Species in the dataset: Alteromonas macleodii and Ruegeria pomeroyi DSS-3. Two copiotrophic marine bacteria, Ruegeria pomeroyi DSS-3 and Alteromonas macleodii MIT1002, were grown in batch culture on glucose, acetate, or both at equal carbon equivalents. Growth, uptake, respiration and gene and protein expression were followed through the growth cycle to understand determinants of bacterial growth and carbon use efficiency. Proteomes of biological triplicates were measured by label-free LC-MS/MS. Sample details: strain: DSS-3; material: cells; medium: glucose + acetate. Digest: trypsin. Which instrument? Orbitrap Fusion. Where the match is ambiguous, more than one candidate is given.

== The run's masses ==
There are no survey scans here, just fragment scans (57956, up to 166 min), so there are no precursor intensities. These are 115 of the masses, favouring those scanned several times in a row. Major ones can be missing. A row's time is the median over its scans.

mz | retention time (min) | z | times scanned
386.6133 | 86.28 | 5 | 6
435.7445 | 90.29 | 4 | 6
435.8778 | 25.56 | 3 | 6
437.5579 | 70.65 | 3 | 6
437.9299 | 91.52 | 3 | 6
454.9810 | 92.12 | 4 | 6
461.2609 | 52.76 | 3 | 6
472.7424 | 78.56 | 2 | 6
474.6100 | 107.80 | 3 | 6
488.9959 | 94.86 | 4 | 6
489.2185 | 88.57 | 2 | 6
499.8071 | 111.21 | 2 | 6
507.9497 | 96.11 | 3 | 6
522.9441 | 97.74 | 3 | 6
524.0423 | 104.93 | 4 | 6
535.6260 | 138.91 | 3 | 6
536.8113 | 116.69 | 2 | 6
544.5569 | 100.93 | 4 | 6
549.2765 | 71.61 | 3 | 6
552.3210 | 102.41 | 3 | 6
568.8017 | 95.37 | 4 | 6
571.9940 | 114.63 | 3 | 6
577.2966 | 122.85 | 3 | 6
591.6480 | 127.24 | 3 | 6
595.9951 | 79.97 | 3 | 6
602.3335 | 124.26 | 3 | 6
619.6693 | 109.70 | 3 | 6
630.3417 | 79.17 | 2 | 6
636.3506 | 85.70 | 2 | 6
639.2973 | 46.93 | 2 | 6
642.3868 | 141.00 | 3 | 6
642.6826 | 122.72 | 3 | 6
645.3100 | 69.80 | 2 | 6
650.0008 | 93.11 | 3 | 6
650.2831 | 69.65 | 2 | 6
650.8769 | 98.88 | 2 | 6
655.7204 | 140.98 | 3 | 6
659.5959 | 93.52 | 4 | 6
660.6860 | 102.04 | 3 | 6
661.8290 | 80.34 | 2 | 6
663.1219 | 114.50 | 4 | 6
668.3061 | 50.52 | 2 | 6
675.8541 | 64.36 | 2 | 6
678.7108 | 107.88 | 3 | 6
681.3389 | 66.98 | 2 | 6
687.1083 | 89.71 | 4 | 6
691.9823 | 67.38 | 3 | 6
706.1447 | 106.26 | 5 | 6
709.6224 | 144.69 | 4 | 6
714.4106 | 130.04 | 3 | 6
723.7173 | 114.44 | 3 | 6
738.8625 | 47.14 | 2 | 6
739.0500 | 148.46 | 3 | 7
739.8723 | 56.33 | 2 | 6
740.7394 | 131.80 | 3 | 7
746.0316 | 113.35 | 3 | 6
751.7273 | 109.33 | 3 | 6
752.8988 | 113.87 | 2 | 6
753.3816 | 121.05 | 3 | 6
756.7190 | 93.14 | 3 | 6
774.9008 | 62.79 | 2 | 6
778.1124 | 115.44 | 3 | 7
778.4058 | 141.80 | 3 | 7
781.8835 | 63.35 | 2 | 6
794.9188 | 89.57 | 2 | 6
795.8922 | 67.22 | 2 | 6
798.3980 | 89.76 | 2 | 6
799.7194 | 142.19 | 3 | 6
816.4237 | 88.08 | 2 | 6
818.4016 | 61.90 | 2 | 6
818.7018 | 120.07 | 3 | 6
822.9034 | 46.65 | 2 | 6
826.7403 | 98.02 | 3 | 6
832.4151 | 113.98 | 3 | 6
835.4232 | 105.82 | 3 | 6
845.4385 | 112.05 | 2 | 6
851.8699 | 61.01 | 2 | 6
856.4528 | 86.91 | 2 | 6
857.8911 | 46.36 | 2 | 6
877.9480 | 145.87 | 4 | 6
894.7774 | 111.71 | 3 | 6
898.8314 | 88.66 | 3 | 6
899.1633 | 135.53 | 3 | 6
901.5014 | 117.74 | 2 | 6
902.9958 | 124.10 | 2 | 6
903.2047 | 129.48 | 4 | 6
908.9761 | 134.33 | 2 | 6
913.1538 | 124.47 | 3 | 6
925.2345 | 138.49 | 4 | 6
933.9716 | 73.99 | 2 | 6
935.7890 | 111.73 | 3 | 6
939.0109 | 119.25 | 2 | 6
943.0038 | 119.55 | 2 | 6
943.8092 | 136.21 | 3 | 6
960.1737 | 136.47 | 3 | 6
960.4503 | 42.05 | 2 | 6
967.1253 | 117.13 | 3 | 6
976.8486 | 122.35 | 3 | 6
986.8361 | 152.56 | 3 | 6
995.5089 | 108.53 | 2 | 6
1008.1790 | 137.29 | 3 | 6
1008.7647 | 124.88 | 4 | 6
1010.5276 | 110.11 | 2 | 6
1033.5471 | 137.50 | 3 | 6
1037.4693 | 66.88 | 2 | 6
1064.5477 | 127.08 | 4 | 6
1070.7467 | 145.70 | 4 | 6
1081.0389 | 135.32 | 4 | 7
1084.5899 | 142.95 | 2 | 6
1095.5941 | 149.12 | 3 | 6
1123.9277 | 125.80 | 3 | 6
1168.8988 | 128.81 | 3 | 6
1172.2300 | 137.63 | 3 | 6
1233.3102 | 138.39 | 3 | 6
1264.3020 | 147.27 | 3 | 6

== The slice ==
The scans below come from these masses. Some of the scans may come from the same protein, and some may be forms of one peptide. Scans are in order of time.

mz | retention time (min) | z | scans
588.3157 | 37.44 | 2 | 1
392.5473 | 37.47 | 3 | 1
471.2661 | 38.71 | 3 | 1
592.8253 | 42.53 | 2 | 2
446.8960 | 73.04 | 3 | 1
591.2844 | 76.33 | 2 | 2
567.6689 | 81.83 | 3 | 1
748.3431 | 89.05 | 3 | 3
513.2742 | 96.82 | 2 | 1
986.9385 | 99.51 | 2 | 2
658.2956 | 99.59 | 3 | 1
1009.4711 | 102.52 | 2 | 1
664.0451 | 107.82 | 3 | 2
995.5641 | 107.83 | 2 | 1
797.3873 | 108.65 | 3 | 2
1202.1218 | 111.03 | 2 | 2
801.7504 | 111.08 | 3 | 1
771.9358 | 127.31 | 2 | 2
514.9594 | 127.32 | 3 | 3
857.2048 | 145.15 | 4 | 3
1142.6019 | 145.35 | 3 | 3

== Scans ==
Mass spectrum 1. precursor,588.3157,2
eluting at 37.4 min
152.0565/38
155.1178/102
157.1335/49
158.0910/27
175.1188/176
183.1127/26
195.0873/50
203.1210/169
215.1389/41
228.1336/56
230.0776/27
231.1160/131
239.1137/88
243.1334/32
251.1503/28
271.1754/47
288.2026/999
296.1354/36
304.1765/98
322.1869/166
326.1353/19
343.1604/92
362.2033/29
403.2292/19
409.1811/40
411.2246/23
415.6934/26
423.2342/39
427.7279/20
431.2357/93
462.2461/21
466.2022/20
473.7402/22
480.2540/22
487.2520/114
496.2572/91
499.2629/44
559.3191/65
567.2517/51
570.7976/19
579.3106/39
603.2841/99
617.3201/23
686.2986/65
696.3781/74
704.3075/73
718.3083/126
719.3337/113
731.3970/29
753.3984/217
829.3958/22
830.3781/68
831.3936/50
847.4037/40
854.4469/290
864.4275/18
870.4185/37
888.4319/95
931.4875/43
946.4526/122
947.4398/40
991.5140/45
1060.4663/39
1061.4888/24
Explained peaks: 175.1188: y1; 288.2026: y2; 403.2292: y3; 559.3191: y5; 696.3781: y6; 753.3984: y7; 854.4469: y8; 427.7279: y8++; 991.5140: y9; 496.2572: y9++; 322.1869: b3; 423.2342: b4; 480.2540: b5; 617.3201: b6; 888.4319: b9; 158.0910: y1-NH3; 271.1754: y2-NH3; 487.2520: y9-H2O++; 304.1765: b3-H2O; 462.2461: b5-H2O; 870.4185: b9-H2O; 157.1335: a2; 579.3106: p-H2O++; 195.0873: GH internal; 239.1137: HT internal; 251.1503: LH internal; 296.1354: HTG internal; 409.1811: HGVD internal
Proposed sequence: ALHTGHGVDIR - 99%
Source protein: Pyridine nucleotide-disulfide oxidoreductase family protein (SPO3737, Q5LM27)
Looks chimeric with: INDIDGDGQAR (2+), giving 228.1336: b2; 343.1604: b3; 431.2357: y4; 603.2841: y6; 718.3083: y7; 831.3936: y8; 1060.4663: y10

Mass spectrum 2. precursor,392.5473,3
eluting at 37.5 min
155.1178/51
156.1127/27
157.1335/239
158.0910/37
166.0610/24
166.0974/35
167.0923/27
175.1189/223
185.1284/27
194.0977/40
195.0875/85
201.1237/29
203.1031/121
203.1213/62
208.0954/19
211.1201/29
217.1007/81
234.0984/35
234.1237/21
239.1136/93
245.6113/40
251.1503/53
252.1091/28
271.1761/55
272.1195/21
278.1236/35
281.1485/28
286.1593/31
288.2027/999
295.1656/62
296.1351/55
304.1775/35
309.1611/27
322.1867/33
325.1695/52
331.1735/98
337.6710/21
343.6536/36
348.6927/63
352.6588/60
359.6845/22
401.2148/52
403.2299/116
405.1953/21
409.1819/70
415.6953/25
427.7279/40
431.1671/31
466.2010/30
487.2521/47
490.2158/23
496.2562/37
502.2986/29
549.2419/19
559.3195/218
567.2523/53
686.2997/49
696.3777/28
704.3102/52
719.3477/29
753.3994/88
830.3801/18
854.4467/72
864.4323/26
The same neutral mass as scan 1, at another charge and at about the same time. The peaks in common include that scan's y2, y3, y5, y6, y7, y8, y8++ and y9++.
Explained peaks: 175.1189: y1; 288.2027: y2; 403.2299: y3; 502.2986: y4; 559.3195: y5; 696.3777: y6; 348.6927: y6++; 753.3994: y7; 854.4467: y8; 427.7279: y8++; 496.2562: y9++; 331.1735: y9+++; 185.1284: b2; 322.1867: b3; 309.1611: b6++; 337.6710: b7++; 158.0910: y1-NH3; 271.1761: y2-NH3; 487.2521: y9-H2O++; 304.1775: b3-H2O; 157.1335: a2; 167.0923: GH-CO internal; 195.0875: GH internal; 211.1201: HT-CO internal; 239.1136: HT internal; 251.1503: LH internal; 252.1091: GHG internal; 278.1236: HTG-H2O internal; 296.1351: HTG internal; 409.1819: HGVD internal
Proposed sequence: ALHTGHGVDIR - 99%
Source protein: Pyridine nucleotide-disulfide oxidoreductase family protein (SPO3737, Q5LM27)

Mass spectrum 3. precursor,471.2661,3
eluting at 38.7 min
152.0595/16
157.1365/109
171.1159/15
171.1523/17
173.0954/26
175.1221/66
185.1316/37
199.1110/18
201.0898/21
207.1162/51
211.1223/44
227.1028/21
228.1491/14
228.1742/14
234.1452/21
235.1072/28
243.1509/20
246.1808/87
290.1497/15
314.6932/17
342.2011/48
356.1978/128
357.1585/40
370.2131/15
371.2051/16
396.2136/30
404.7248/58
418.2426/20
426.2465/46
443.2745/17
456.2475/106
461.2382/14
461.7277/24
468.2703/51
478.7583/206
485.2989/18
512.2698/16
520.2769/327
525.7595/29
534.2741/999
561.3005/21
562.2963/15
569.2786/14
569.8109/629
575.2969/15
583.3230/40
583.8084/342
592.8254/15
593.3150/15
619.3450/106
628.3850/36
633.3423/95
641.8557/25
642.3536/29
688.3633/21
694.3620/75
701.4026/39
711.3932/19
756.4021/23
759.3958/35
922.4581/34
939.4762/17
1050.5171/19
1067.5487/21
Explained peaks: 246.1808: y2; 701.4026: y6; 592.8254: y10++; 228.1491: b2; 485.2989: b4; 243.1509: b4++; 711.3932: b6; 356.1978: b6++; 404.7248: b7++; 939.4762: b8; 1067.5487: b9; 534.2741: b9++; 583.8084: b10++; 633.3423: b11++; 211.1223: b2-NH3; 468.2703: b4-NH3; 234.1452: b4-H2O++; 694.3620: b6-NH3; 396.2136: b7-NH3++; 922.4581: b8-NH3; 461.2382: b8-H2O++; 461.7277: b8-NH3++; 1050.5171: b9-NH3; 525.7595: b9-NH3++; 575.2969: b10-NH3++; 227.1028: PE internal; 357.1585: PMQ internal
Proposed sequence: ARTRPEPMQVVK - 99%
Source protein: Thioesterase family protein (SPO2910, Q5LPD8)

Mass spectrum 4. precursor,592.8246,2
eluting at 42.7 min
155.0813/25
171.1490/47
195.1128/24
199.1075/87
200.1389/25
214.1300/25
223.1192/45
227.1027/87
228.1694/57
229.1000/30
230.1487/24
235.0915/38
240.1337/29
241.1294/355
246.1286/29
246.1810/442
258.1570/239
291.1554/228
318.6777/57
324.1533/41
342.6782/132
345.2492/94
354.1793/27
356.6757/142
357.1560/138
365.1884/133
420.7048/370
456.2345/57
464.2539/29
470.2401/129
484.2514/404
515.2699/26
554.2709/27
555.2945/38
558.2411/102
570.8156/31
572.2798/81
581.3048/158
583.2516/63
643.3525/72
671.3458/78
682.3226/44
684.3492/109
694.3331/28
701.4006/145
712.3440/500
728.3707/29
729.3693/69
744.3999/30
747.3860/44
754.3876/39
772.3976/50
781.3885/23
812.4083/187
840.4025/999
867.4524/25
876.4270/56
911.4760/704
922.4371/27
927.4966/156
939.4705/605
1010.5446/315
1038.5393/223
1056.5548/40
Relative to scan 3, this peptide measures about 227.14 Da lighter. Shared peaks include that scan's y2 and y6. Shifted by that mass, divided by the ion's charge: that scan's b4 to 258.1570 (b2 here), b6 to 484.2514 (b4 here), b7++ to 291.1554 (b5++ here), b8 to 712.3440 (b6 here), b9 to 840.4025 (b7 here).
Explained peaks: 246.1810: y2; 345.2492: y3; 701.4006: y6; 927.4966: y8; 464.2539: y8++; 258.1570: b2; 484.2514: b4; 581.3048: b5; 291.1554: b5++; 712.3440: b6; 356.6757: b6++; 840.4025: b7; 420.7048: b7++; 939.4705: b8; 470.2401: b8++; 1038.5393: b9; 228.1694: y2-H2O; 241.1294: b2-NH3; 694.3331: b6-H2O; 922.4371: b8-NH3; 684.3492: a6; 812.4083: a7; 911.4760: a8; 1010.5446: a9; 199.1075: PE-CO internal; 227.1027: PE internal; 229.1000: PM internal; 324.1533: PEP internal; 357.1560: PMQ internal; 555.2945: PMQVV internal; 583.2516: PEPMQ internal; 682.3226: PEPMQV internal
Proposed sequence: TRPEPMQVVK - 99%
Source protein: Thioesterase family protein (SPO2910, Q5LPD8)

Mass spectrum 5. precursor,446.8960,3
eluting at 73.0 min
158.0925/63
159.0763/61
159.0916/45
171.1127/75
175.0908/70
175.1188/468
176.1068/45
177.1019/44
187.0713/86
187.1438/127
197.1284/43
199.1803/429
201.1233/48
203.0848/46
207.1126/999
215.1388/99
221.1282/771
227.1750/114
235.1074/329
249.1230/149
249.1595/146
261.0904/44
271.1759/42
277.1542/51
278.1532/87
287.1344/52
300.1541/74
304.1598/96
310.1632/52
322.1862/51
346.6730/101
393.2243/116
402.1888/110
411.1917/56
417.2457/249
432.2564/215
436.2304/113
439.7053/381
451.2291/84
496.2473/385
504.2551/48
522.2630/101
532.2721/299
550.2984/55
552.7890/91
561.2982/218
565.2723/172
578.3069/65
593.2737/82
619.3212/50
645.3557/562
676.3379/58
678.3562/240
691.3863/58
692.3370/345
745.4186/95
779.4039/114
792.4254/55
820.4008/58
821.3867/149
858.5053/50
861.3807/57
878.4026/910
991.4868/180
Explained peaks: 175.1188: y1; 304.1598: y2; 432.2564: y3; 561.2982: y4; 692.3370: y5; 346.6730: y5++; 821.3867: y6; 411.1917: y6++; 878.4026: y7; 439.7053: y7++; 991.4868: y8; 496.2473: y8++; 552.7890: y9++; 235.1074: b2; 158.0925: y1-NH3; 287.1344: y2-NH3; 402.1888: y6-H2O++; 861.3807: y7-NH3; 207.1126: a2; 159.0763: GE-CO internal; 171.1127: LG internal; 187.0713: GE internal; 199.1803: LL-CO internal; 227.1750: LL internal; 249.1595: YL-CO internal; 261.0904: EM internal; 277.1542: YL internal; 300.1541: LGE internal
Proposed sequence: AYLLGEMEKER - 99%
Source protein: Pyridine nucleotide-disulfide oxidoreductase family protein (SPO3737, Q5LM27)

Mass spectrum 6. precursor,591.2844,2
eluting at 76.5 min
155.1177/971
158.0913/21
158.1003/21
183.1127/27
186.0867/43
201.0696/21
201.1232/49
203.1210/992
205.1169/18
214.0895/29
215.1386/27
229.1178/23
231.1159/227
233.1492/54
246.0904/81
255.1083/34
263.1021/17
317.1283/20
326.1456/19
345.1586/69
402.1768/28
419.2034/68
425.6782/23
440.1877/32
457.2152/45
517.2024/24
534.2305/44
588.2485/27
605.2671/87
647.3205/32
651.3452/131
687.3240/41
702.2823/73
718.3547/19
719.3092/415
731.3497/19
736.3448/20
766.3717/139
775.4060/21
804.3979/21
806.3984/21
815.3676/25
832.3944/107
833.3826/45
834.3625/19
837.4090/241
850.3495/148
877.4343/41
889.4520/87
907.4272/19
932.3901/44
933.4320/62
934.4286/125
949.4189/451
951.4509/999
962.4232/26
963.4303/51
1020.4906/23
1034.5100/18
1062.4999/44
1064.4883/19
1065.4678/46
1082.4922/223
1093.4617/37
Explained peaks: 233.1492: y2; 651.3452: y5; 766.3717: y6; 837.4090: y7; 419.2034: y7++; 951.4509: y8; 1082.4922: y9; 231.1159: b2; 345.1586: b3; 687.3240: b6; 949.4189: b8; 1062.4999: b9; 215.1386: y2-H2O; 934.4286: y8-NH3; 1064.4883: y9-H2O; 1065.4678: y9-NH3; 932.3901: b8-NH3; 203.1210: a2; 1034.5100: a9; 158.0913: NA-CO internal; 186.0867: NA internal; 201.1232: DL-CO internal; 229.1178: DL internal; 246.0904: MN internal; 263.1021: FD internal; 317.1283: MNA internal; 457.2152: NADR internal; 534.2305: DRFD internal
Proposed sequence: VMNADRFDLT - 99%
Source protein: Catalase-peroxidase (katG, Q5LLG6)

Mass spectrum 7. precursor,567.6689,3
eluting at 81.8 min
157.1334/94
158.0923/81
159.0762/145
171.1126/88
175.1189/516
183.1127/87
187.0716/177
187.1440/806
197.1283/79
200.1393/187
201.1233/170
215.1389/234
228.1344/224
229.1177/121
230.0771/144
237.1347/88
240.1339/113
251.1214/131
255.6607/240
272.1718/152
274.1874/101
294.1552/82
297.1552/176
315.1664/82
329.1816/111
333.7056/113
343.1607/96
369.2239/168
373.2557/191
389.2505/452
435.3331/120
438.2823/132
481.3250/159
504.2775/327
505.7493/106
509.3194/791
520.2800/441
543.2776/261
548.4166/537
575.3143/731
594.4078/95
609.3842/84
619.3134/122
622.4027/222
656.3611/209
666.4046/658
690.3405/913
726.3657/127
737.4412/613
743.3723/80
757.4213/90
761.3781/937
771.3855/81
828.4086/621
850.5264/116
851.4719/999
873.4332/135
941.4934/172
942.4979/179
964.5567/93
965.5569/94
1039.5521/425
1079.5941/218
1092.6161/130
Explained peaks: 175.1189: y1; 274.1874: y2; 373.2557: y3; 255.6607: y4++; 609.3842: y5; 666.4046: y6; 333.7056: y6++; 737.4412: y7; 369.2239: y7++; 850.5264: y8; 965.5569: y9; 1079.5941: y11; 438.2823: b4; 509.3194: b5; 622.4027: b6; 851.4719: b9; 964.5567: b10; 1092.6161: b12; 158.0923: y1-NH3; 656.3611: b14-NH3++; 481.3250: a5; 594.4078: a6; 228.1344: IGG internal; 230.0771: GGD internal; 240.1339: PAA internal; 294.1552: GVH internal; 343.1607: IGGD internal
Proposed sequence: RLPAAIGGDLAGVHVVR - 99%
Source protein: Pyridine nucleotide-disulfide oxidoreductase family protein (SPO3737, Q5LM27)
Looks chimeric with: KVEADLDGLADADTIR (3+), giving 389.2505: y3; 504.2775: y4; 543.2776: b5; 575.3143: y5; 690.3405: y6; 761.3781: y7; 771.3855: b7; 828.4086: b8; 941.4934: b9

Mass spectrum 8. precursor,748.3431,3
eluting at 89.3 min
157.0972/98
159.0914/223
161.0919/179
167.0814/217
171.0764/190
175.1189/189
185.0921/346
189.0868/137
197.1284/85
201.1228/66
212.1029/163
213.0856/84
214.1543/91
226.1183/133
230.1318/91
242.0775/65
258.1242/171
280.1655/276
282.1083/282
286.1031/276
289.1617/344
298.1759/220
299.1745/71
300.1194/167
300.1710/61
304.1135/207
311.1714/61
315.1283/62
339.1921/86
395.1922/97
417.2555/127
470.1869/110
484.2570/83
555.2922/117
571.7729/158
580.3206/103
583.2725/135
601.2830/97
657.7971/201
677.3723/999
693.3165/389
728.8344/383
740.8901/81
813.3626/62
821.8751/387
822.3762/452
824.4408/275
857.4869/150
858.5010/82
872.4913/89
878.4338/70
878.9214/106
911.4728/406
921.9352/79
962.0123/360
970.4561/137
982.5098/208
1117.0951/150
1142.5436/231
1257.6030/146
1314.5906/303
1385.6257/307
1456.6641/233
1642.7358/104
Explained peaks: 175.1189: y1; 289.1617: y3; 417.2555: y4; 580.3206: y5; 677.3723: y6; 339.1921: y6++; 824.4408: y7; 911.4728: y8; 982.5098: y9; 1142.5436: y10; 571.7729: y10++; 1314.5906: y12; 657.7971: y12++; 1385.6257: y13; 693.3165: y13++; 1456.6641: y14; 728.8344: y14++; 1642.7358: y15; 821.8751: y15++; 921.9352: y17++; 970.4561: y18++; 189.0868: b2; 304.1135: b3; 601.2830: b6; 813.3626: y15-NH3++; 171.0764: b2-H2O; 286.1031: b3-H2O; 470.1869: b5-H2O; 583.2725: b6-H2O; 161.0919: a2; 157.0972: PS-CO internal; 167.0814: PS-H2O internal; 185.0921: PS internal; 201.1228: SI internal; 213.0856: DP internal; 258.1242: WA internal; 280.1655: PSI-H2O internal; 282.1083: SDP-H2O internal; 298.1759: PSI internal; 300.1194: SDP internal; 300.1710: IW internal; 315.1283: AAGD internal; 484.2570: PSIW internal; 555.2922: PSIWA internal; 159.0914: immonium W; 822.3762: y15++ 13C
Proposed sequence: TSDPSIWAAGDC[Carbamidomethyl]ASFPYKGGR - 99%
Source protein: Pyridine nucleotide-disulfide oxidoreductase family protein (SPO3737, Q5LM27)

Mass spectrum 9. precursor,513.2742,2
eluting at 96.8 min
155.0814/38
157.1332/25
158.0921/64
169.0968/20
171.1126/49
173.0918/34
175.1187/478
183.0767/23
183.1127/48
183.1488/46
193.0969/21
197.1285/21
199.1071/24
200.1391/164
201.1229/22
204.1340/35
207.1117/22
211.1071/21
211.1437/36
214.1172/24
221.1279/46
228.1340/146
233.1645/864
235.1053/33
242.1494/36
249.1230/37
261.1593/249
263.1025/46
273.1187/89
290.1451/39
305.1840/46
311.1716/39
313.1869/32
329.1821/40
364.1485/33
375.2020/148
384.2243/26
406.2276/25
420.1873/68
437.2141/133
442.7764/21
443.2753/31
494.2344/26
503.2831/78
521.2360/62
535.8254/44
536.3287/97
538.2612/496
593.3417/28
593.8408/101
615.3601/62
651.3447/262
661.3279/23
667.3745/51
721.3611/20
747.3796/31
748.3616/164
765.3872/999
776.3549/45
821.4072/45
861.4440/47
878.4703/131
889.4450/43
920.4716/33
Explained peaks: 175.1187: y1; 290.1451: y2; 437.2141: y3; 538.2612: y4; 651.3447: y5; 765.3872: y6; 878.4703: y7; 261.1593: b2; 375.2020: b3; 158.0921: y1-NH3; 273.1187: y2-NH3; 420.1873: y3-NH3; 521.2360: y4-NH3; 747.3796: y6-H2O; 748.3616: y6-NH3; 861.4440: y7-NH3; 233.1645: a2; 200.1391: LN-CO internal; 221.1279: TF-CO internal; 228.1340: LN internal; 235.1053: FD-CO internal; 249.1230: TF internal; 263.1025: FD internal; 311.1716: NIT-H2O internal; 329.1821: NIT internal; 364.1485: TFD internal
Proposed sequence: FLNITFDR - 99%
Source protein: Thioesterase family protein (SPO2910, Q5LPD8)

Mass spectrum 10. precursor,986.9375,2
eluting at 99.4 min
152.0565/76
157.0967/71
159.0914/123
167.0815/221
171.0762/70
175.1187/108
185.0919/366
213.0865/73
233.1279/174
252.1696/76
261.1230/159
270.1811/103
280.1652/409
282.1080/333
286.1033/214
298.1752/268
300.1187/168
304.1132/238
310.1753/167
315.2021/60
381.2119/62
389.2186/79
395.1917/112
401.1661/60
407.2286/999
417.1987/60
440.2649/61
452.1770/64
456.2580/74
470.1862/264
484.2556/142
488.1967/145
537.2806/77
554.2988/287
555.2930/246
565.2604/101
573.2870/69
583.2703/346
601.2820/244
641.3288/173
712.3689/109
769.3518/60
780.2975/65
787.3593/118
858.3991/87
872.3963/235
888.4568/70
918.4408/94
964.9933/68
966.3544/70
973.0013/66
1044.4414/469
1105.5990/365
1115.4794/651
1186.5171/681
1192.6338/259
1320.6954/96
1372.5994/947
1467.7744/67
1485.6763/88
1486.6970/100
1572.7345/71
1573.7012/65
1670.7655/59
Against scan 8, this peptide measures about 270.15 Da lighter. The peaks in common include scan 8's b3 and b6. Moved by the same mass: that scan's y5 to 310.1753 (y2 here), y6 to 407.2286 (y3 here), y7 to 554.2988 (y4 here), y8 to 641.3288 (y5 here), y9 to 712.3689 (y6 here).
Explained peaks: 310.1753: y2; 407.2286: y3; 554.2988: y4; 641.3288: y5; 712.3689: y6; 872.3963: y7; 1044.4414: y9; 1115.4794: y10; 1186.5171: y11; 1372.5994: y12; 1485.6763: y13; 304.1132: b3; 401.1661: b4; 488.1967: b5; 601.2820: b6; 787.3593: b7; 858.3991: b8; 389.2186: y3-H2O; 171.0762: b2-H2O; 286.1033: b3-H2O; 470.1862: b5-H2O; 583.2703: b6-H2O; 769.3518: b7-H2O; 573.2870: a6; 157.0967: PS-CO internal; 167.0815: PS-H2O internal; 185.0919: PS internal; 213.0865: DP internal; 233.1279: PY-CO internal; 261.1230: PY internal; 280.1652: PSI-H2O internal; 282.1080: SDP-H2O internal; 298.1752: PSI internal; 300.1187: SDP internal; 484.2556: PSIW internal; 555.2930: PSIWA internal; 159.0914: immonium W
Proposed sequence: TSDPSIWAAGDC[Carbamidomethyl]ASFPYK - 99%
Source protein: Pyridine nucleotide-disulfide oxidoreductase family protein (SPO3737, Q5LM27)

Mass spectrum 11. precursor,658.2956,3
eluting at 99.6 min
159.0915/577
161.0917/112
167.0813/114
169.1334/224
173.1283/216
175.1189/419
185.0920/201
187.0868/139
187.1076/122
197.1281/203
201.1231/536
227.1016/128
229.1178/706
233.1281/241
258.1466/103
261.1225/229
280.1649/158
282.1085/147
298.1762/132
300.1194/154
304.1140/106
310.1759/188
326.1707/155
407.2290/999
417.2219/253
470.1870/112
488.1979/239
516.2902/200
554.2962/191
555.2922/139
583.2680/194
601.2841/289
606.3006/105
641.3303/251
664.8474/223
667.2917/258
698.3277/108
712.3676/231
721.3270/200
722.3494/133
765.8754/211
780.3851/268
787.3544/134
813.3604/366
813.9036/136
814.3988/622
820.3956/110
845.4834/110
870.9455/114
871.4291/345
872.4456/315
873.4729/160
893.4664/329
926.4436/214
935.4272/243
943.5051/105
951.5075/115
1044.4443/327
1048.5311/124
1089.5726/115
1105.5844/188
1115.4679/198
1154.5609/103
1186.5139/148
The same neutral mass as scan 10, in a different charge state and at about the same time. Recurring here: that scan's b7, y2, y3, y4, y5, y6, y9 and y11.
Explained peaks: 310.1759: y2; 407.2290: y3; 554.2962: y4; 641.3303: y5; 712.3676: y6; 1044.4443: y9; 1186.5139: y11; 304.1140: b3; 488.1979: b5; 601.2841: b6; 787.3544: b7; 470.1870: b5-H2O; 583.2680: b6-H2O; 161.0917: a2; 280.1649: PSI-H2O internal; 282.1085: SDP-H2O internal; 298.1762: PSI internal; 300.1194: SDP internal; 555.2922: PSIWA internal; 159.0915: immonium W
Proposed sequence: TSDPSIWAAGDC[Carbamidomethyl]ASFPYK - 99%
Source protein: Pyridine nucleotide-disulfide oxidoreductase family protein (SPO3737, Q5LM27)

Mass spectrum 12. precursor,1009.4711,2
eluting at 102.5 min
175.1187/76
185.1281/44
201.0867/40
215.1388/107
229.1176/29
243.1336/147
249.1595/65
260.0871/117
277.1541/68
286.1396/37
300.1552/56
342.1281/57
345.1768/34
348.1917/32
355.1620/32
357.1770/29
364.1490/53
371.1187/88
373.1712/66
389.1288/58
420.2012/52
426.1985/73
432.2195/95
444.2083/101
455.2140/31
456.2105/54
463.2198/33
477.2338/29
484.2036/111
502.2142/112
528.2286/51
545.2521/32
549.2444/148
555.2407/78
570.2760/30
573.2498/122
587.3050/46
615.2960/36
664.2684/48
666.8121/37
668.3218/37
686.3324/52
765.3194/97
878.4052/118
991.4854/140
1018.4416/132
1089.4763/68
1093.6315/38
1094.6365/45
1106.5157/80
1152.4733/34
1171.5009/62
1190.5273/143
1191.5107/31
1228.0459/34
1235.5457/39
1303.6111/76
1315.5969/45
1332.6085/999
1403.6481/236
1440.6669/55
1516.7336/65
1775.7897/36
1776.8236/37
Explained peaks: 175.1187: y1; 420.2012: y3; 549.2444: y4; 664.2684: y5; 765.3194: y6; 878.4052: y7; 991.4854: y8; 1106.5157: y9; 1235.5457: y10; 1332.6085: y11; 666.8121: y11++; 1403.6481: y12; 1516.7336: y13; 1775.7897: y16; 243.1336: b2; 502.2142: b5; 615.2960: b6; 686.3324: b7; 1089.4763: y9-NH3; 545.2521: y9-NH3++; 1315.5969: y11-NH3; 484.2036: b5-H2O; 668.3218: b7-H2O; 215.1388: a2; 587.3050: a6; 185.1281: LA internal; 229.1176: DL internal; 260.0871: SGD internal; 286.1396: GDL internal; 300.1552: DLA internal; 342.1281: PED internal; 357.1770: GDLA internal; 373.1712: SGDL internal; 389.1288: ESGD internal; 455.2140: PEDI internal
Proposed sequence: IESGDLAPEDILTDENMR - 99%
Source protein: Thioesterase family protein (SPO2910, Q5LPD8)

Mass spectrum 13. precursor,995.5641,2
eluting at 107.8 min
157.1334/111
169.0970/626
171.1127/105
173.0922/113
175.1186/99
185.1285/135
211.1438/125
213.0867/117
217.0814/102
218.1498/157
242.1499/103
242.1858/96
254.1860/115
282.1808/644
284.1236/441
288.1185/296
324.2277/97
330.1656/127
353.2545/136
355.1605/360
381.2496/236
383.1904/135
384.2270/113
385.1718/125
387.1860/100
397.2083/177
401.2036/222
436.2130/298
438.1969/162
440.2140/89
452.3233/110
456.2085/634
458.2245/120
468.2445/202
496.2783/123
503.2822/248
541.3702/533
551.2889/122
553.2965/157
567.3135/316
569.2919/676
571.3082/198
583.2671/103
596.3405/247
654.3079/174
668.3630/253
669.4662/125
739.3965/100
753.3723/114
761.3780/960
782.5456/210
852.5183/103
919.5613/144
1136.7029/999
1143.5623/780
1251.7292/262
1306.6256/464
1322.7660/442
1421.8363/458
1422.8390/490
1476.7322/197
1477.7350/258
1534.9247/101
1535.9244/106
Explained peaks: 218.1498: y2; 541.3702: y5; 669.4662: y6; 782.5456: y7; 1136.7029: y11; 1251.7292: y12; 1322.7660: y13; 1421.8363: y14; 1534.9247: y15; 173.0922: b2; 288.1185: b3; 385.1718: b4; 456.2085: b5; 569.2919: b6; 668.3630: b7; 739.3965: b8; 438.1969: b5-H2O; 282.1808: PAI internal; 284.1236: ADP internal; 324.2277: PLL internal; 355.1605: ADPA internal; 381.2496: PAIV internal; 383.1904: VADP internal; 397.2083: DPAI internal; 452.3233: LKPL internal; 468.2445: PAADL internal; 567.3135: PAIVAD internal; 596.3405: PAADLK internal; 1422.8390: y14 13C; 1535.9244: y15 13C
Proposed sequence: TADPAIVADPAADLKPLLKA - 99%
Source protein: Pyridine nucleotide-disulfide oxidoreductase family protein (SPO3737, Q5LM27)
Looks chimeric with: AISELGIYPAVDPLDSSSR (2+), giving 175.1186: y1; 185.1285: b2; 401.2036: b4; 436.2130: y4; 571.3082: b6; 761.3780: y7; 1143.5623: y11; 1306.6256: y12; 1476.7322: y14

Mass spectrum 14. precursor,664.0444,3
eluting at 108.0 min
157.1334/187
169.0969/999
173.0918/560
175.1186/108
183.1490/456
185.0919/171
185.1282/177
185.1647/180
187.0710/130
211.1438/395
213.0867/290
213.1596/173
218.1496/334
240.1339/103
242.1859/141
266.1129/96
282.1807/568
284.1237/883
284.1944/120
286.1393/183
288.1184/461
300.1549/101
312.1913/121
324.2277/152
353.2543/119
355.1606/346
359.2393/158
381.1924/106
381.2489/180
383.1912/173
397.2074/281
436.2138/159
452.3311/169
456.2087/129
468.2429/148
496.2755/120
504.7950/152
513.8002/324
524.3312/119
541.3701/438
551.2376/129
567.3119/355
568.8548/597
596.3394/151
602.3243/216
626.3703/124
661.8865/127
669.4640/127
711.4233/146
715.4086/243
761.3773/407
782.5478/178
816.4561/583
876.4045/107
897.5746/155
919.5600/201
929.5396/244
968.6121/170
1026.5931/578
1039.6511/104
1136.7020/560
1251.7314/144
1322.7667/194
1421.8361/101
The same neutral mass as scan 13, in a different charge state and at about the same time. Recurring here: scan 13's y2, y5, y6, y7, y11, y12, y13 and y14.
Explained peaks: 218.1496: y2; 541.3701: y5; 669.4640: y6; 782.5478: y7; 897.5746: y8; 968.6121: y9; 1039.6511: y10; 1136.7020: y11; 568.8548: y11++; 1251.7314: y12; 626.3703: y12++; 1322.7667: y13; 661.8865: y13++; 1421.8361: y14; 711.4233: y14++; 173.0918: b2; 288.1184: b3; 456.2087: b5; 240.1339: PAA internal; 282.1807: PAI internal; 284.1237: ADP internal; 284.1944: AIV internal; 286.1393: VAD internal; 300.1549: ADL internal; 324.2277: PLL internal; 355.1606: ADPA internal; 381.2489: PAIV internal; 383.1912: VADP internal; 397.2074: DPAI internal; 468.2429: PAADL internal; 567.3119: PAIVAD internal; 596.3394: PAADLK internal
Proposed sequence: TADPAIVADPAADLKPLLKA - 99%
Source protein: Pyridine nucleotide-disulfide oxidoreductase family protein (SPO3737, Q5LM27)
Looks chimeric with: AISELGIYPAVDPLDSSSR (3+), giving 175.1186: y1; 185.1282: b2; 436.2138: y4; 551.2376: y5; 761.3773: y7; 876.4045: y8

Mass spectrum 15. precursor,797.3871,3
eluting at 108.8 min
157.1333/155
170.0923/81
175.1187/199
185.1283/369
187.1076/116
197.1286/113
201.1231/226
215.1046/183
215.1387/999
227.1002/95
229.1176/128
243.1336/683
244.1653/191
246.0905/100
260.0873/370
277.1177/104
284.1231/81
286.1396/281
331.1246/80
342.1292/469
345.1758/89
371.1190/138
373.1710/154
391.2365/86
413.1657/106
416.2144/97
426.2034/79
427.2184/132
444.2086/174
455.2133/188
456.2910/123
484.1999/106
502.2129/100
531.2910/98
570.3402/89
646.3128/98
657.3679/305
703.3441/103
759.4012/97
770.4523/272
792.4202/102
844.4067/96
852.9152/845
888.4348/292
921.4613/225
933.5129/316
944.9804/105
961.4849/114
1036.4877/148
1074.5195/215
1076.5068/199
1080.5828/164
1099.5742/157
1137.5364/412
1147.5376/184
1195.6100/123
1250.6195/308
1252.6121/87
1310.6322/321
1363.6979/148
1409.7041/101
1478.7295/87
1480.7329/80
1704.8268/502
Against scan 12, the neutral mass is about 372.21 Da heavier. Recurring here: that scan's b2 and b5. Moved by the same mass: scan 12's y3 to 792.4202 (y6 here), y4 to 921.4613 (y7 here), y5 to 1036.4877 (y8 here), y6 to 1137.5364 (y9 here), y7 to 1250.6195 (y10 here).
Explained peaks: 244.1653: y2; 391.2365: y3; 792.4202: y6; 921.4613: y7; 1036.4877: y8; 1137.5364: y9; 1250.6195: y10; 1363.6979: y11; 1478.7295: y12; 1704.8268: y14; 852.9152: y14++; 888.4348: y15++; 944.9804: y16++; 1074.5195: y19++; 243.1336: b2; 502.2129: b5; 844.4067: y14-NH3++; 484.1999: b5-H2O; 215.1387: a2; 201.1231: DL-CO internal; 229.1176: DL internal; 246.0905: NM internal; 260.0873: SGD internal; 286.1396: GDL internal; 342.1292: PED internal; 373.1710: SGDL internal; 413.1657: APED internal; 455.2133: PEDI internal
Proposed sequence: IESGDLAPEDILTDENMRFPK - 99%
Source protein: Thioesterase family protein (SPO2910, Q5LPD8)
Looks chimeric with: IAVDDFYLSNPIAR (2+), giving 175.1187: y1; 185.1283: b2; 456.2910: y4; 657.3679: y6; 770.4523: y7; 933.5129: y8; 1080.5828: y9; 1195.6100: y10; 1310.6322: y11; 1409.7041: y12; 1480.7329: y13

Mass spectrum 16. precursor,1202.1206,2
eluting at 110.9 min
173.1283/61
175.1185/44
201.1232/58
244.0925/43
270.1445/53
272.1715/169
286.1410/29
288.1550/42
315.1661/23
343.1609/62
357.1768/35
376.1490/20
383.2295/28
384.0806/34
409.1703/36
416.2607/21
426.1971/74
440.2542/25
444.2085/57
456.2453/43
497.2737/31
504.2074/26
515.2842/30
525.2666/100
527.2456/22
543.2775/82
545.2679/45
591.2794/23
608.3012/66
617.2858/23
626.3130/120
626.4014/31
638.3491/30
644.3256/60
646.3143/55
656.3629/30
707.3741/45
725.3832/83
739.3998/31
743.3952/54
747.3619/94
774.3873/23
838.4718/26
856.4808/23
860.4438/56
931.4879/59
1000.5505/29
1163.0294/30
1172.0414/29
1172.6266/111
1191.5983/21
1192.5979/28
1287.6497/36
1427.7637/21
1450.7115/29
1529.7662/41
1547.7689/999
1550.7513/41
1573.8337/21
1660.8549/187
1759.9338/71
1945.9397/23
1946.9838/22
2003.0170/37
Explained peaks: 175.1185: y1; 272.1715: y2; 545.2679: y5; 646.3143: y6; 747.3619: y7; 860.4438: y8; 931.4879: y9; 1172.6266: y11; 1287.6497: y12; 1450.7115: y13; 1547.7689: y14; 774.3873: y14++; 1660.8549: y15; 1759.9338: y16; 201.1232: b2; 288.1550: b3; 515.2842: b6; 644.3256: b7; 743.3952: b8; 856.4808: b9; 2003.0170: b20; 1529.7662: y14-H2O; 270.1445: b3-H2O; 383.2295: b4-H2O; 440.2542: b5-H2O; 497.2737: b6-H2O; 626.3130: b7-H2O; 725.3832: b8-H2O; 838.4718: b9-H2O; 173.1283: a2; 244.0925: DQ internal; 286.1410: GEV internal; 315.1661: SLGG internal; 343.1609: GGEV internal; 357.1768: DQL internal; 376.1490: PYD internal; 504.2074: PYDQ internal
Proposed sequence: TVSLGGEVIPYDQLALTTGSEPR - 99%
Source protein: Pyridine nucleotide-disulfide oxidoreductase family protein (SPO3737, Q5LM27)

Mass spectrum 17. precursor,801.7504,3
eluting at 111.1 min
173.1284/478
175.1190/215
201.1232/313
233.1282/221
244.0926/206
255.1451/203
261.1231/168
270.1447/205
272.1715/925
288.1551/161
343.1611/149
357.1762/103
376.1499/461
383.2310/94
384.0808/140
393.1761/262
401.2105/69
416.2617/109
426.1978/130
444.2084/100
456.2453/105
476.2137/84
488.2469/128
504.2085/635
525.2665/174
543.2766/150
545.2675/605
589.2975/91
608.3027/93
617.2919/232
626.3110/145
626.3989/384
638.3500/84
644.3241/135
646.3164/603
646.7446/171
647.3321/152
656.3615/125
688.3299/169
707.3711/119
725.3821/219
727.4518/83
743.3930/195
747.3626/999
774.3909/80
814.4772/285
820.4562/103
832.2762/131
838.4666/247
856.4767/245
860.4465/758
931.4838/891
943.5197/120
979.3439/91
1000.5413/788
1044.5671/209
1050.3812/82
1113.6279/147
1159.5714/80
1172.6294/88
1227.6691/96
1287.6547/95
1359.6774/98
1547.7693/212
The same neutral mass as scan 16, in a different charge state and at about the same time. Recurring here: scan 16's y6, y7, y8, y9, y11, y12, y14 and y14++.
Explained peaks: 175.1190: y1; 272.1715: y2; 401.2105: y3; 488.2469: y4; 545.2675: y5; 646.3164: y6; 747.3626: y7; 860.4465: y8; 931.4838: y9; 1044.5671: y10; 1172.6294: y11; 1287.6547: y12; 1547.7693: y14; 774.3909: y14++; 201.1232: b2; 288.1551: b3; 644.3241: b7; 743.3930: b8; 856.4767: b9; 1359.6774: b13; 255.1451: y2-NH3; 270.1447: b3-H2O; 383.2310: b4-H2O; 626.3110: b7-H2O; 725.3821: b8-H2O; 838.4666: b9-H2O; 173.1284: a2; 233.1282: PY-CO internal; 244.0926: DQ internal; 261.1231: PY internal; 343.1611: GGEV internal; 357.1762: DQL internal; 376.1499: PYD internal; 504.2085: PYDQ internal; 617.2919: PYDQL internal; 688.3299: PYDQLA internal
Proposed sequence: TVSLGGEVIPYDQLALTTGSEPR - 99%
Source protein: Pyridine nucleotide-disulfide oxidoreductase family protein (SPO3737, Q5LM27)

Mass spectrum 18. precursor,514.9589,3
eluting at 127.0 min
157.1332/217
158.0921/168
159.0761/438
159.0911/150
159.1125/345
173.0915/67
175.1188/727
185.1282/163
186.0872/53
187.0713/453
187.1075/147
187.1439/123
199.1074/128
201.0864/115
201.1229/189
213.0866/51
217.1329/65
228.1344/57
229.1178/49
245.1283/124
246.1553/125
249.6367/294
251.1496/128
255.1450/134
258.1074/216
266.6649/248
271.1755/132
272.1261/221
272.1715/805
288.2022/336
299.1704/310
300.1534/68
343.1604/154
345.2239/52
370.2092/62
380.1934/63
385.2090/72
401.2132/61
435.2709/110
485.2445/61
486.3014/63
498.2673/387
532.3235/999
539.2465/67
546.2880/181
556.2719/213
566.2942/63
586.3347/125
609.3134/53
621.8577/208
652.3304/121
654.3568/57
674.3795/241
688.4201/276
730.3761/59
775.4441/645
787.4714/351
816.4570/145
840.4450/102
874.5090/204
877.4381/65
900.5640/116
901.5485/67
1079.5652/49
Explained peaks: 175.1188: y1; 288.2022: y2; 435.2709: y3; 532.3235: y4; 266.6649: y4++; 688.4201: y6; 775.4441: y7; 874.5090: y8; 187.0713: b2; 258.1074: b3; 556.2719: b6; 158.0921: y1-NH3; 271.1755: y2-NH3; 539.2465: b6-NH3; 652.3304: b7-NH3; 159.0761: a2; 157.1332: AL-CO internal; 159.1125: VS-CO internal; 185.1282: AL internal; 186.0872: NA internal; 187.1075: VS internal; 217.1329: PF-CO internal; 228.1344: LN internal; 245.1283: PF internal; 299.1704: ALN internal; 370.2092: AALN internal
Proposed sequence: DAALNALVSGVPFIR - 99%
Source protein: Thioesterase family protein (SPO2910, Q5LPD8)

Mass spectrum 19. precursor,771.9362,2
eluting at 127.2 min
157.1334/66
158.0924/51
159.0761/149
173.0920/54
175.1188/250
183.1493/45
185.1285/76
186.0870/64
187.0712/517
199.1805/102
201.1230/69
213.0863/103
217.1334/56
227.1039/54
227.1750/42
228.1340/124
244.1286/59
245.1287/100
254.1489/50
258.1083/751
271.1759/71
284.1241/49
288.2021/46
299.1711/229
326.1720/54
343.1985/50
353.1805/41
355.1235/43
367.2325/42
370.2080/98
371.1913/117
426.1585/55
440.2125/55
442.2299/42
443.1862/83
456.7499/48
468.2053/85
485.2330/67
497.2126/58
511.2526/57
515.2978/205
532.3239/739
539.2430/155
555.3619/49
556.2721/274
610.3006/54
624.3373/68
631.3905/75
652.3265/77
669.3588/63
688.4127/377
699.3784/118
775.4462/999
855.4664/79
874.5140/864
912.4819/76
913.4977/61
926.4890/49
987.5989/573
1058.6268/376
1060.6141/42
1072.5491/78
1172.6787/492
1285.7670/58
The same neutral mass as scan 18, at another charge and at about the same time. Shared peaks include that scan's b3, b6, y1, y2, y4, y6, y7 and y8.
Explained peaks: 175.1188: y1; 288.2021: y2; 532.3239: y4; 631.3905: y5; 688.4127: y6; 775.4462: y7; 874.5140: y8; 987.5989: y9; 1058.6268: y10; 1172.6787: y11; 1285.7670: y12; 187.0712: b2; 258.1083: b3; 371.1913: b4; 485.2330: b5; 556.2721: b6; 669.3588: b7; 912.4819: b10; 158.0924: y1-NH3; 271.1759: y2-NH3; 515.2978: y4-NH3; 353.1805: b4-H2O; 468.2053: b5-NH3; 539.2430: b6-NH3; 652.3265: b7-NH3; 159.0761: a2; 343.1985: a4; 157.1334: AL-CO internal; 185.1285: AL internal; 186.0870: NA internal; 217.1334: PF-CO internal; 228.1340: LN internal; 244.1286: VSG internal; 245.1287: PF internal; 254.1489: GVP internal; 299.1711: ALN internal; 370.2080: AALN internal
Proposed sequence: DAALNALVSGVPFIR - 99%
Source protein: Thioesterase family protein (SPO2910, Q5LPD8)

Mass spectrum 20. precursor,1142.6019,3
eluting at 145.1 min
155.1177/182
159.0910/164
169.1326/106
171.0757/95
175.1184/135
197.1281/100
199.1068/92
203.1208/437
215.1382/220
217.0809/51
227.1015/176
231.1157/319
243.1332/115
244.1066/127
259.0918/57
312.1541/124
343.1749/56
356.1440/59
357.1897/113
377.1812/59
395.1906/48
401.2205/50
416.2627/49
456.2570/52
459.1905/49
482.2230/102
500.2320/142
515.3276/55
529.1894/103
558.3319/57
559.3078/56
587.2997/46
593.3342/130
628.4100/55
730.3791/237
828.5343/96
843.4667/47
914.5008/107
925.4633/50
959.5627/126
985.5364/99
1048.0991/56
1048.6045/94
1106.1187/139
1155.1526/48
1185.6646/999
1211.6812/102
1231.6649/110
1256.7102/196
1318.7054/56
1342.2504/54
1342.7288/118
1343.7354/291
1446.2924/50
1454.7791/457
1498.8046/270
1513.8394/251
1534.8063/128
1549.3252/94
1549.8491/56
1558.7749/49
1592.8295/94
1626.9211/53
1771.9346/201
Explained peaks: 175.1184: y1; 416.2627: y4; 515.3276: y5; 628.4100: y6; 828.5343: y8; 959.5627: y9; 1185.6646: y11; 593.3342: y11++; 1256.7102: y12; 1343.7354: y13; 1513.8394: y15; 1626.9211: y16; 1048.0991: y20++; 1155.1526: y22++; 1211.6812: y23++; 1454.7791: y27++; 243.1332: b2; 312.1541: b3-H2O; 500.2320: b5-H2O; 215.1382: a2; 199.1068: PE-CO internal; 227.1015: PE internal; 259.0918: EE internal; 356.1440: PEE internal; 459.1905: PEMT internal; 1048.6045: y20++ 13C
Proposed sequence: ELSTSPEEMLVDRAQLLGLSAPEMTVLVAGLR - 99%
Source protein: Catalase-peroxidase (katG, Q5LLG6)

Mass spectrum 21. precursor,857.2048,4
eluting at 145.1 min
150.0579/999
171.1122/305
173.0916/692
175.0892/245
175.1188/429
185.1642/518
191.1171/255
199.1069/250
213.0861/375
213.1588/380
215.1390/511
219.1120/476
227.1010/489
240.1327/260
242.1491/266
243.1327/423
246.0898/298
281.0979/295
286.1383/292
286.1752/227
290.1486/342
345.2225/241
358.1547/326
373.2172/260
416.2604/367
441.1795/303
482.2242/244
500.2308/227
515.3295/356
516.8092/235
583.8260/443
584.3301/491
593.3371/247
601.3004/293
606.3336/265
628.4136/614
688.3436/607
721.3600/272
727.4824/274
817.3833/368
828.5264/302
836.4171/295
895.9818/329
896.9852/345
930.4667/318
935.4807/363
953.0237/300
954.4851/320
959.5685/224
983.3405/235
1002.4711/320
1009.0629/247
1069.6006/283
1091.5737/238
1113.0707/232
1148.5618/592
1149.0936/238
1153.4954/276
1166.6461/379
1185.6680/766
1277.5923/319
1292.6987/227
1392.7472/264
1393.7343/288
The same neutral mass as scan 20, at another charge and at about the same time. The peaks in common include scan 20's y1, y4, y5, y6, y8, y9, y11 and y11++.
Explained peaks: 175.1188: y1; 345.2225: y3; 416.2604: y4; 515.3295: y5; 628.4136: y6; 727.4824: y7; 828.5264: y8; 959.5685: y9; 1185.6680: y11; 593.3371: y11++; 243.1327: b2; 584.3301: y11-H2O++; 500.2308: b5-H2O; 215.1390: a2; 242.1491: AGL internal; 286.1383: TSP internal
Proposed sequence: ELSTSPEEMLVDRAQLLGLSAPEMTVLVAGLR - 90%
Source protein: Catalase-peroxidase (katG, Q5LLG6)

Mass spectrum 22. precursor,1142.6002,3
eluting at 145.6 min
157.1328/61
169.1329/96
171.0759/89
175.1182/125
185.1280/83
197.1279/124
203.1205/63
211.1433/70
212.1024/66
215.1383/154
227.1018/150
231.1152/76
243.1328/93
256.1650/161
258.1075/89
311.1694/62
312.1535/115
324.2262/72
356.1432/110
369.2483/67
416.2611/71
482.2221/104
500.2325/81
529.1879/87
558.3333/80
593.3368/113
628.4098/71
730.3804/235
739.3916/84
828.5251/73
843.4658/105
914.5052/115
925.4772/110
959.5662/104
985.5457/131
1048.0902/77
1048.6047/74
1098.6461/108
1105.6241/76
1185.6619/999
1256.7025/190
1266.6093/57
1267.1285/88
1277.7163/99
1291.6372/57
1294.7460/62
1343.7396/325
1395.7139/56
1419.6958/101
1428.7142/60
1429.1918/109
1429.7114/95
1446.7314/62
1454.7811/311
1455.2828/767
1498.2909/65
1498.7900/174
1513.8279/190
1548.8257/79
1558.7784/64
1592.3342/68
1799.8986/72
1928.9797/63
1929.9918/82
Same precursor as scan 20. Shared peaks include that scan's y9, y11, y11++, y12, y13, y15, y20++ and y27++.
Explained peaks: 175.1182: y1; 416.2611: y4; 628.4098: y6; 828.5251: y8; 959.5662: y9; 1185.6619: y11; 593.3368: y11++; 1256.7025: y12; 1343.7396: y13; 1513.8279: y15; 1048.0902: y20++; 1105.6241: y21++; 1454.7811: y27++; 1498.2909: y28++; 1548.8257: y29++; 1592.3342: y30++; 243.1328: b2; 1799.8986: b16; 312.1535: b3-H2O; 500.2325: b5-H2O; 215.1383: a2; 227.1018: PE internal; 356.1432: PEE internal; 1455.2828: y27++ 13C; 1498.7900: y28++ 13C
Proposed sequence: ELSTSPEEMLVDRAQLLGLSAPEMTVLVAGLR - 99%
Source protein: Catalase-peroxidase (katG, Q5LLG6)
Looks chimeric with: AIALVTPNNPGGVEYPAELVGAFYDLAAEHGLR (3+), giving 185.1280: b2; 256.1650: b3; 369.2483: b4; 1291.6372: y11; 1419.6958: y13; 1928.9797: y18

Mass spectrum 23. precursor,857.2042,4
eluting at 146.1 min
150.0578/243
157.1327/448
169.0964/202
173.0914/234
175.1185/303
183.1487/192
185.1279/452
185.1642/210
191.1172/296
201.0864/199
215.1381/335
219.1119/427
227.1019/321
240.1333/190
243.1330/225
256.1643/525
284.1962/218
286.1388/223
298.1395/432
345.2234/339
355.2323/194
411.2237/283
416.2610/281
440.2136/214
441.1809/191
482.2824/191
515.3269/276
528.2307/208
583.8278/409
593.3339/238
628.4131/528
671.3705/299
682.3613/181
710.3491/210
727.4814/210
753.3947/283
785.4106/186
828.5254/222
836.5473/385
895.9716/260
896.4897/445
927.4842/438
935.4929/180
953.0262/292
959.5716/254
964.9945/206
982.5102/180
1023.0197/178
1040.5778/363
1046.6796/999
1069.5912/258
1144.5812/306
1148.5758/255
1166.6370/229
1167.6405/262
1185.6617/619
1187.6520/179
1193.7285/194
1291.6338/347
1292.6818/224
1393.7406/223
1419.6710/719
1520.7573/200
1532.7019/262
Same precursor as scan 21. Recurring here: that scan's y4, y5, y6, y7, y8, y9, y11 and y11++.
Explained peaks: 175.1185: y1; 345.2234: y3; 416.2610: y4; 515.3269: y5; 628.4131: y6; 727.4814: y7; 828.5254: y8; 959.5716: y9; 1185.6617: y11; 593.3339: y11++; 243.1330: b2; 1167.6405: y11-H2O; 215.1381: a2; 284.1962: LLG internal; 286.1388: TSP internal; 298.1395: APE internal; 355.2323: QLL internal
Proposed sequence: ELSTSPEEMLVDRAQLLGLSAPEMTVLVAGLR - 90%
Source protein: Catalase-peroxidase (katG, Q5LLG6)
Looks chimeric with: AIALVTPNNPGGVEYPAELVGAFYDLAAEHGLR (4+), giving 185.1279: b2; 256.1643: b3; 482.2824: y4; 682.3613: y6; 753.3947: y7; 1291.6338: y11

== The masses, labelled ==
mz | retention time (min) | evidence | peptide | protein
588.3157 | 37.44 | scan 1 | ALHTGHGVDIR | Pyridine nucleotide-disulfide oxidoreductase family protein (Q5LM27)
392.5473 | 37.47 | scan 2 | ALHTGHGVDIR | Pyridine nucleotide-disulfide oxidoreductase family protein (Q5LM27)
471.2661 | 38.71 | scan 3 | ARTRPEPMQVVK | Thioesterase family protein (Q5LPD8)
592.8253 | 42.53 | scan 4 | TRPEPMQVVK | Thioesterase family protein (Q5LPD8)
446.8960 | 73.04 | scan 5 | AYLLGEMEKER | Pyridine nucleotide-disulfide oxidoreductase family protein (Q5LM27)
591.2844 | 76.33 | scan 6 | VMNADRFDLT | katG
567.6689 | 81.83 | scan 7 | RLPAAIGGDLAGVHVVR | Pyridine nucleotide-disulfide oxidoreductase family protein (Q5LM27)
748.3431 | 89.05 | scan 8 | TSDPSIWAAGDC[Carbamidomethyl]ASFPYKGGR | Pyridine nucleotide-disulfide oxidoreductase family protein (Q5LM27)
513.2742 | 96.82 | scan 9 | FLNITFDR | Thioesterase family protein (Q5LPD8)
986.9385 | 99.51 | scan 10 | TSDPSIWAAGDC[Carbamidomethyl]ASFPYK | Pyridine nucleotide-disulfide oxidoreductase family protein (Q5LM27)
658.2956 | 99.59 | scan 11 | TSDPSIWAAGDC[Carbamidomethyl]ASFPYK | Pyridine nucleotide-disulfide oxidoreductase family protein (Q5LM27)
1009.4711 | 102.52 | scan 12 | IESGDLAPEDILTDENMR | Thioesterase family protein (Q5LPD8)
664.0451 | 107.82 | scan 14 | TADPAIVADPAADLKPLLKA | Pyridine nucleotide-disulfide oxidoreductase family protein (Q5LM27)
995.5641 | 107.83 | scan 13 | TADPAIVADPAADLKPLLKA | Pyridine nucleotide-disulfide oxidoreductase family protein (Q5LM27)
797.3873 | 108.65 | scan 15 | IESGDLAPEDILTDENMRFPK | Thioesterase family protein (Q5LPD8)
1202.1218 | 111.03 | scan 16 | TVSLGGEVIPYDQLALTTGSEPR | Pyridine nucleotide-disulfide oxidoreductase family protein (Q5LM27)
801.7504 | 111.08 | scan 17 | TVSLGGEVIPYDQLALTTGSEPR | Pyridine nucleotide-disulfide oxidoreductase family protein (Q5LM27)
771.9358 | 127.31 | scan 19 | DAALNALVSGVPFIR | Thioesterase family protein (Q5LPD8)
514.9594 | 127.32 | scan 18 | DAALNALVSGVPFIR | Thioesterase family protein (Q5LPD8)
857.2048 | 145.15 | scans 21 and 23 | ELSTSPEEMLVDRAQLLGLSAPEMTVLVAGLR | katG
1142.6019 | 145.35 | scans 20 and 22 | ELSTSPEEMLVDRAQLLGLSAPEMTVLVAGLR | katG

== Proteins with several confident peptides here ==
- Scans 1, 2, 5, 7, 8, 10, 11, 13, 14, 16 and 17: 7 peptides of Pyridine nucleotide-disulfide oxidoreductase family protein (SPO3737, Q5LM27). These scans cover residues 48-58, 89-128, 193-203, 266-286 and 384-403 of its 403 residues.
- Scans 3, 4, 9, 12, 15, 18 and 19: 6 peptides of Thioesterase family protein (SPO2910, Q5LPD8). These scans cover residues 2-13, 17-39 and 89-109 of its 172 residues.
- Scans 6, 20, 21, 22 and 23: 2 peptides of Catalase-peroxidase (katG, Q5LLG6). These scans cover residues 593-624 and 722-731 of its 731 residues.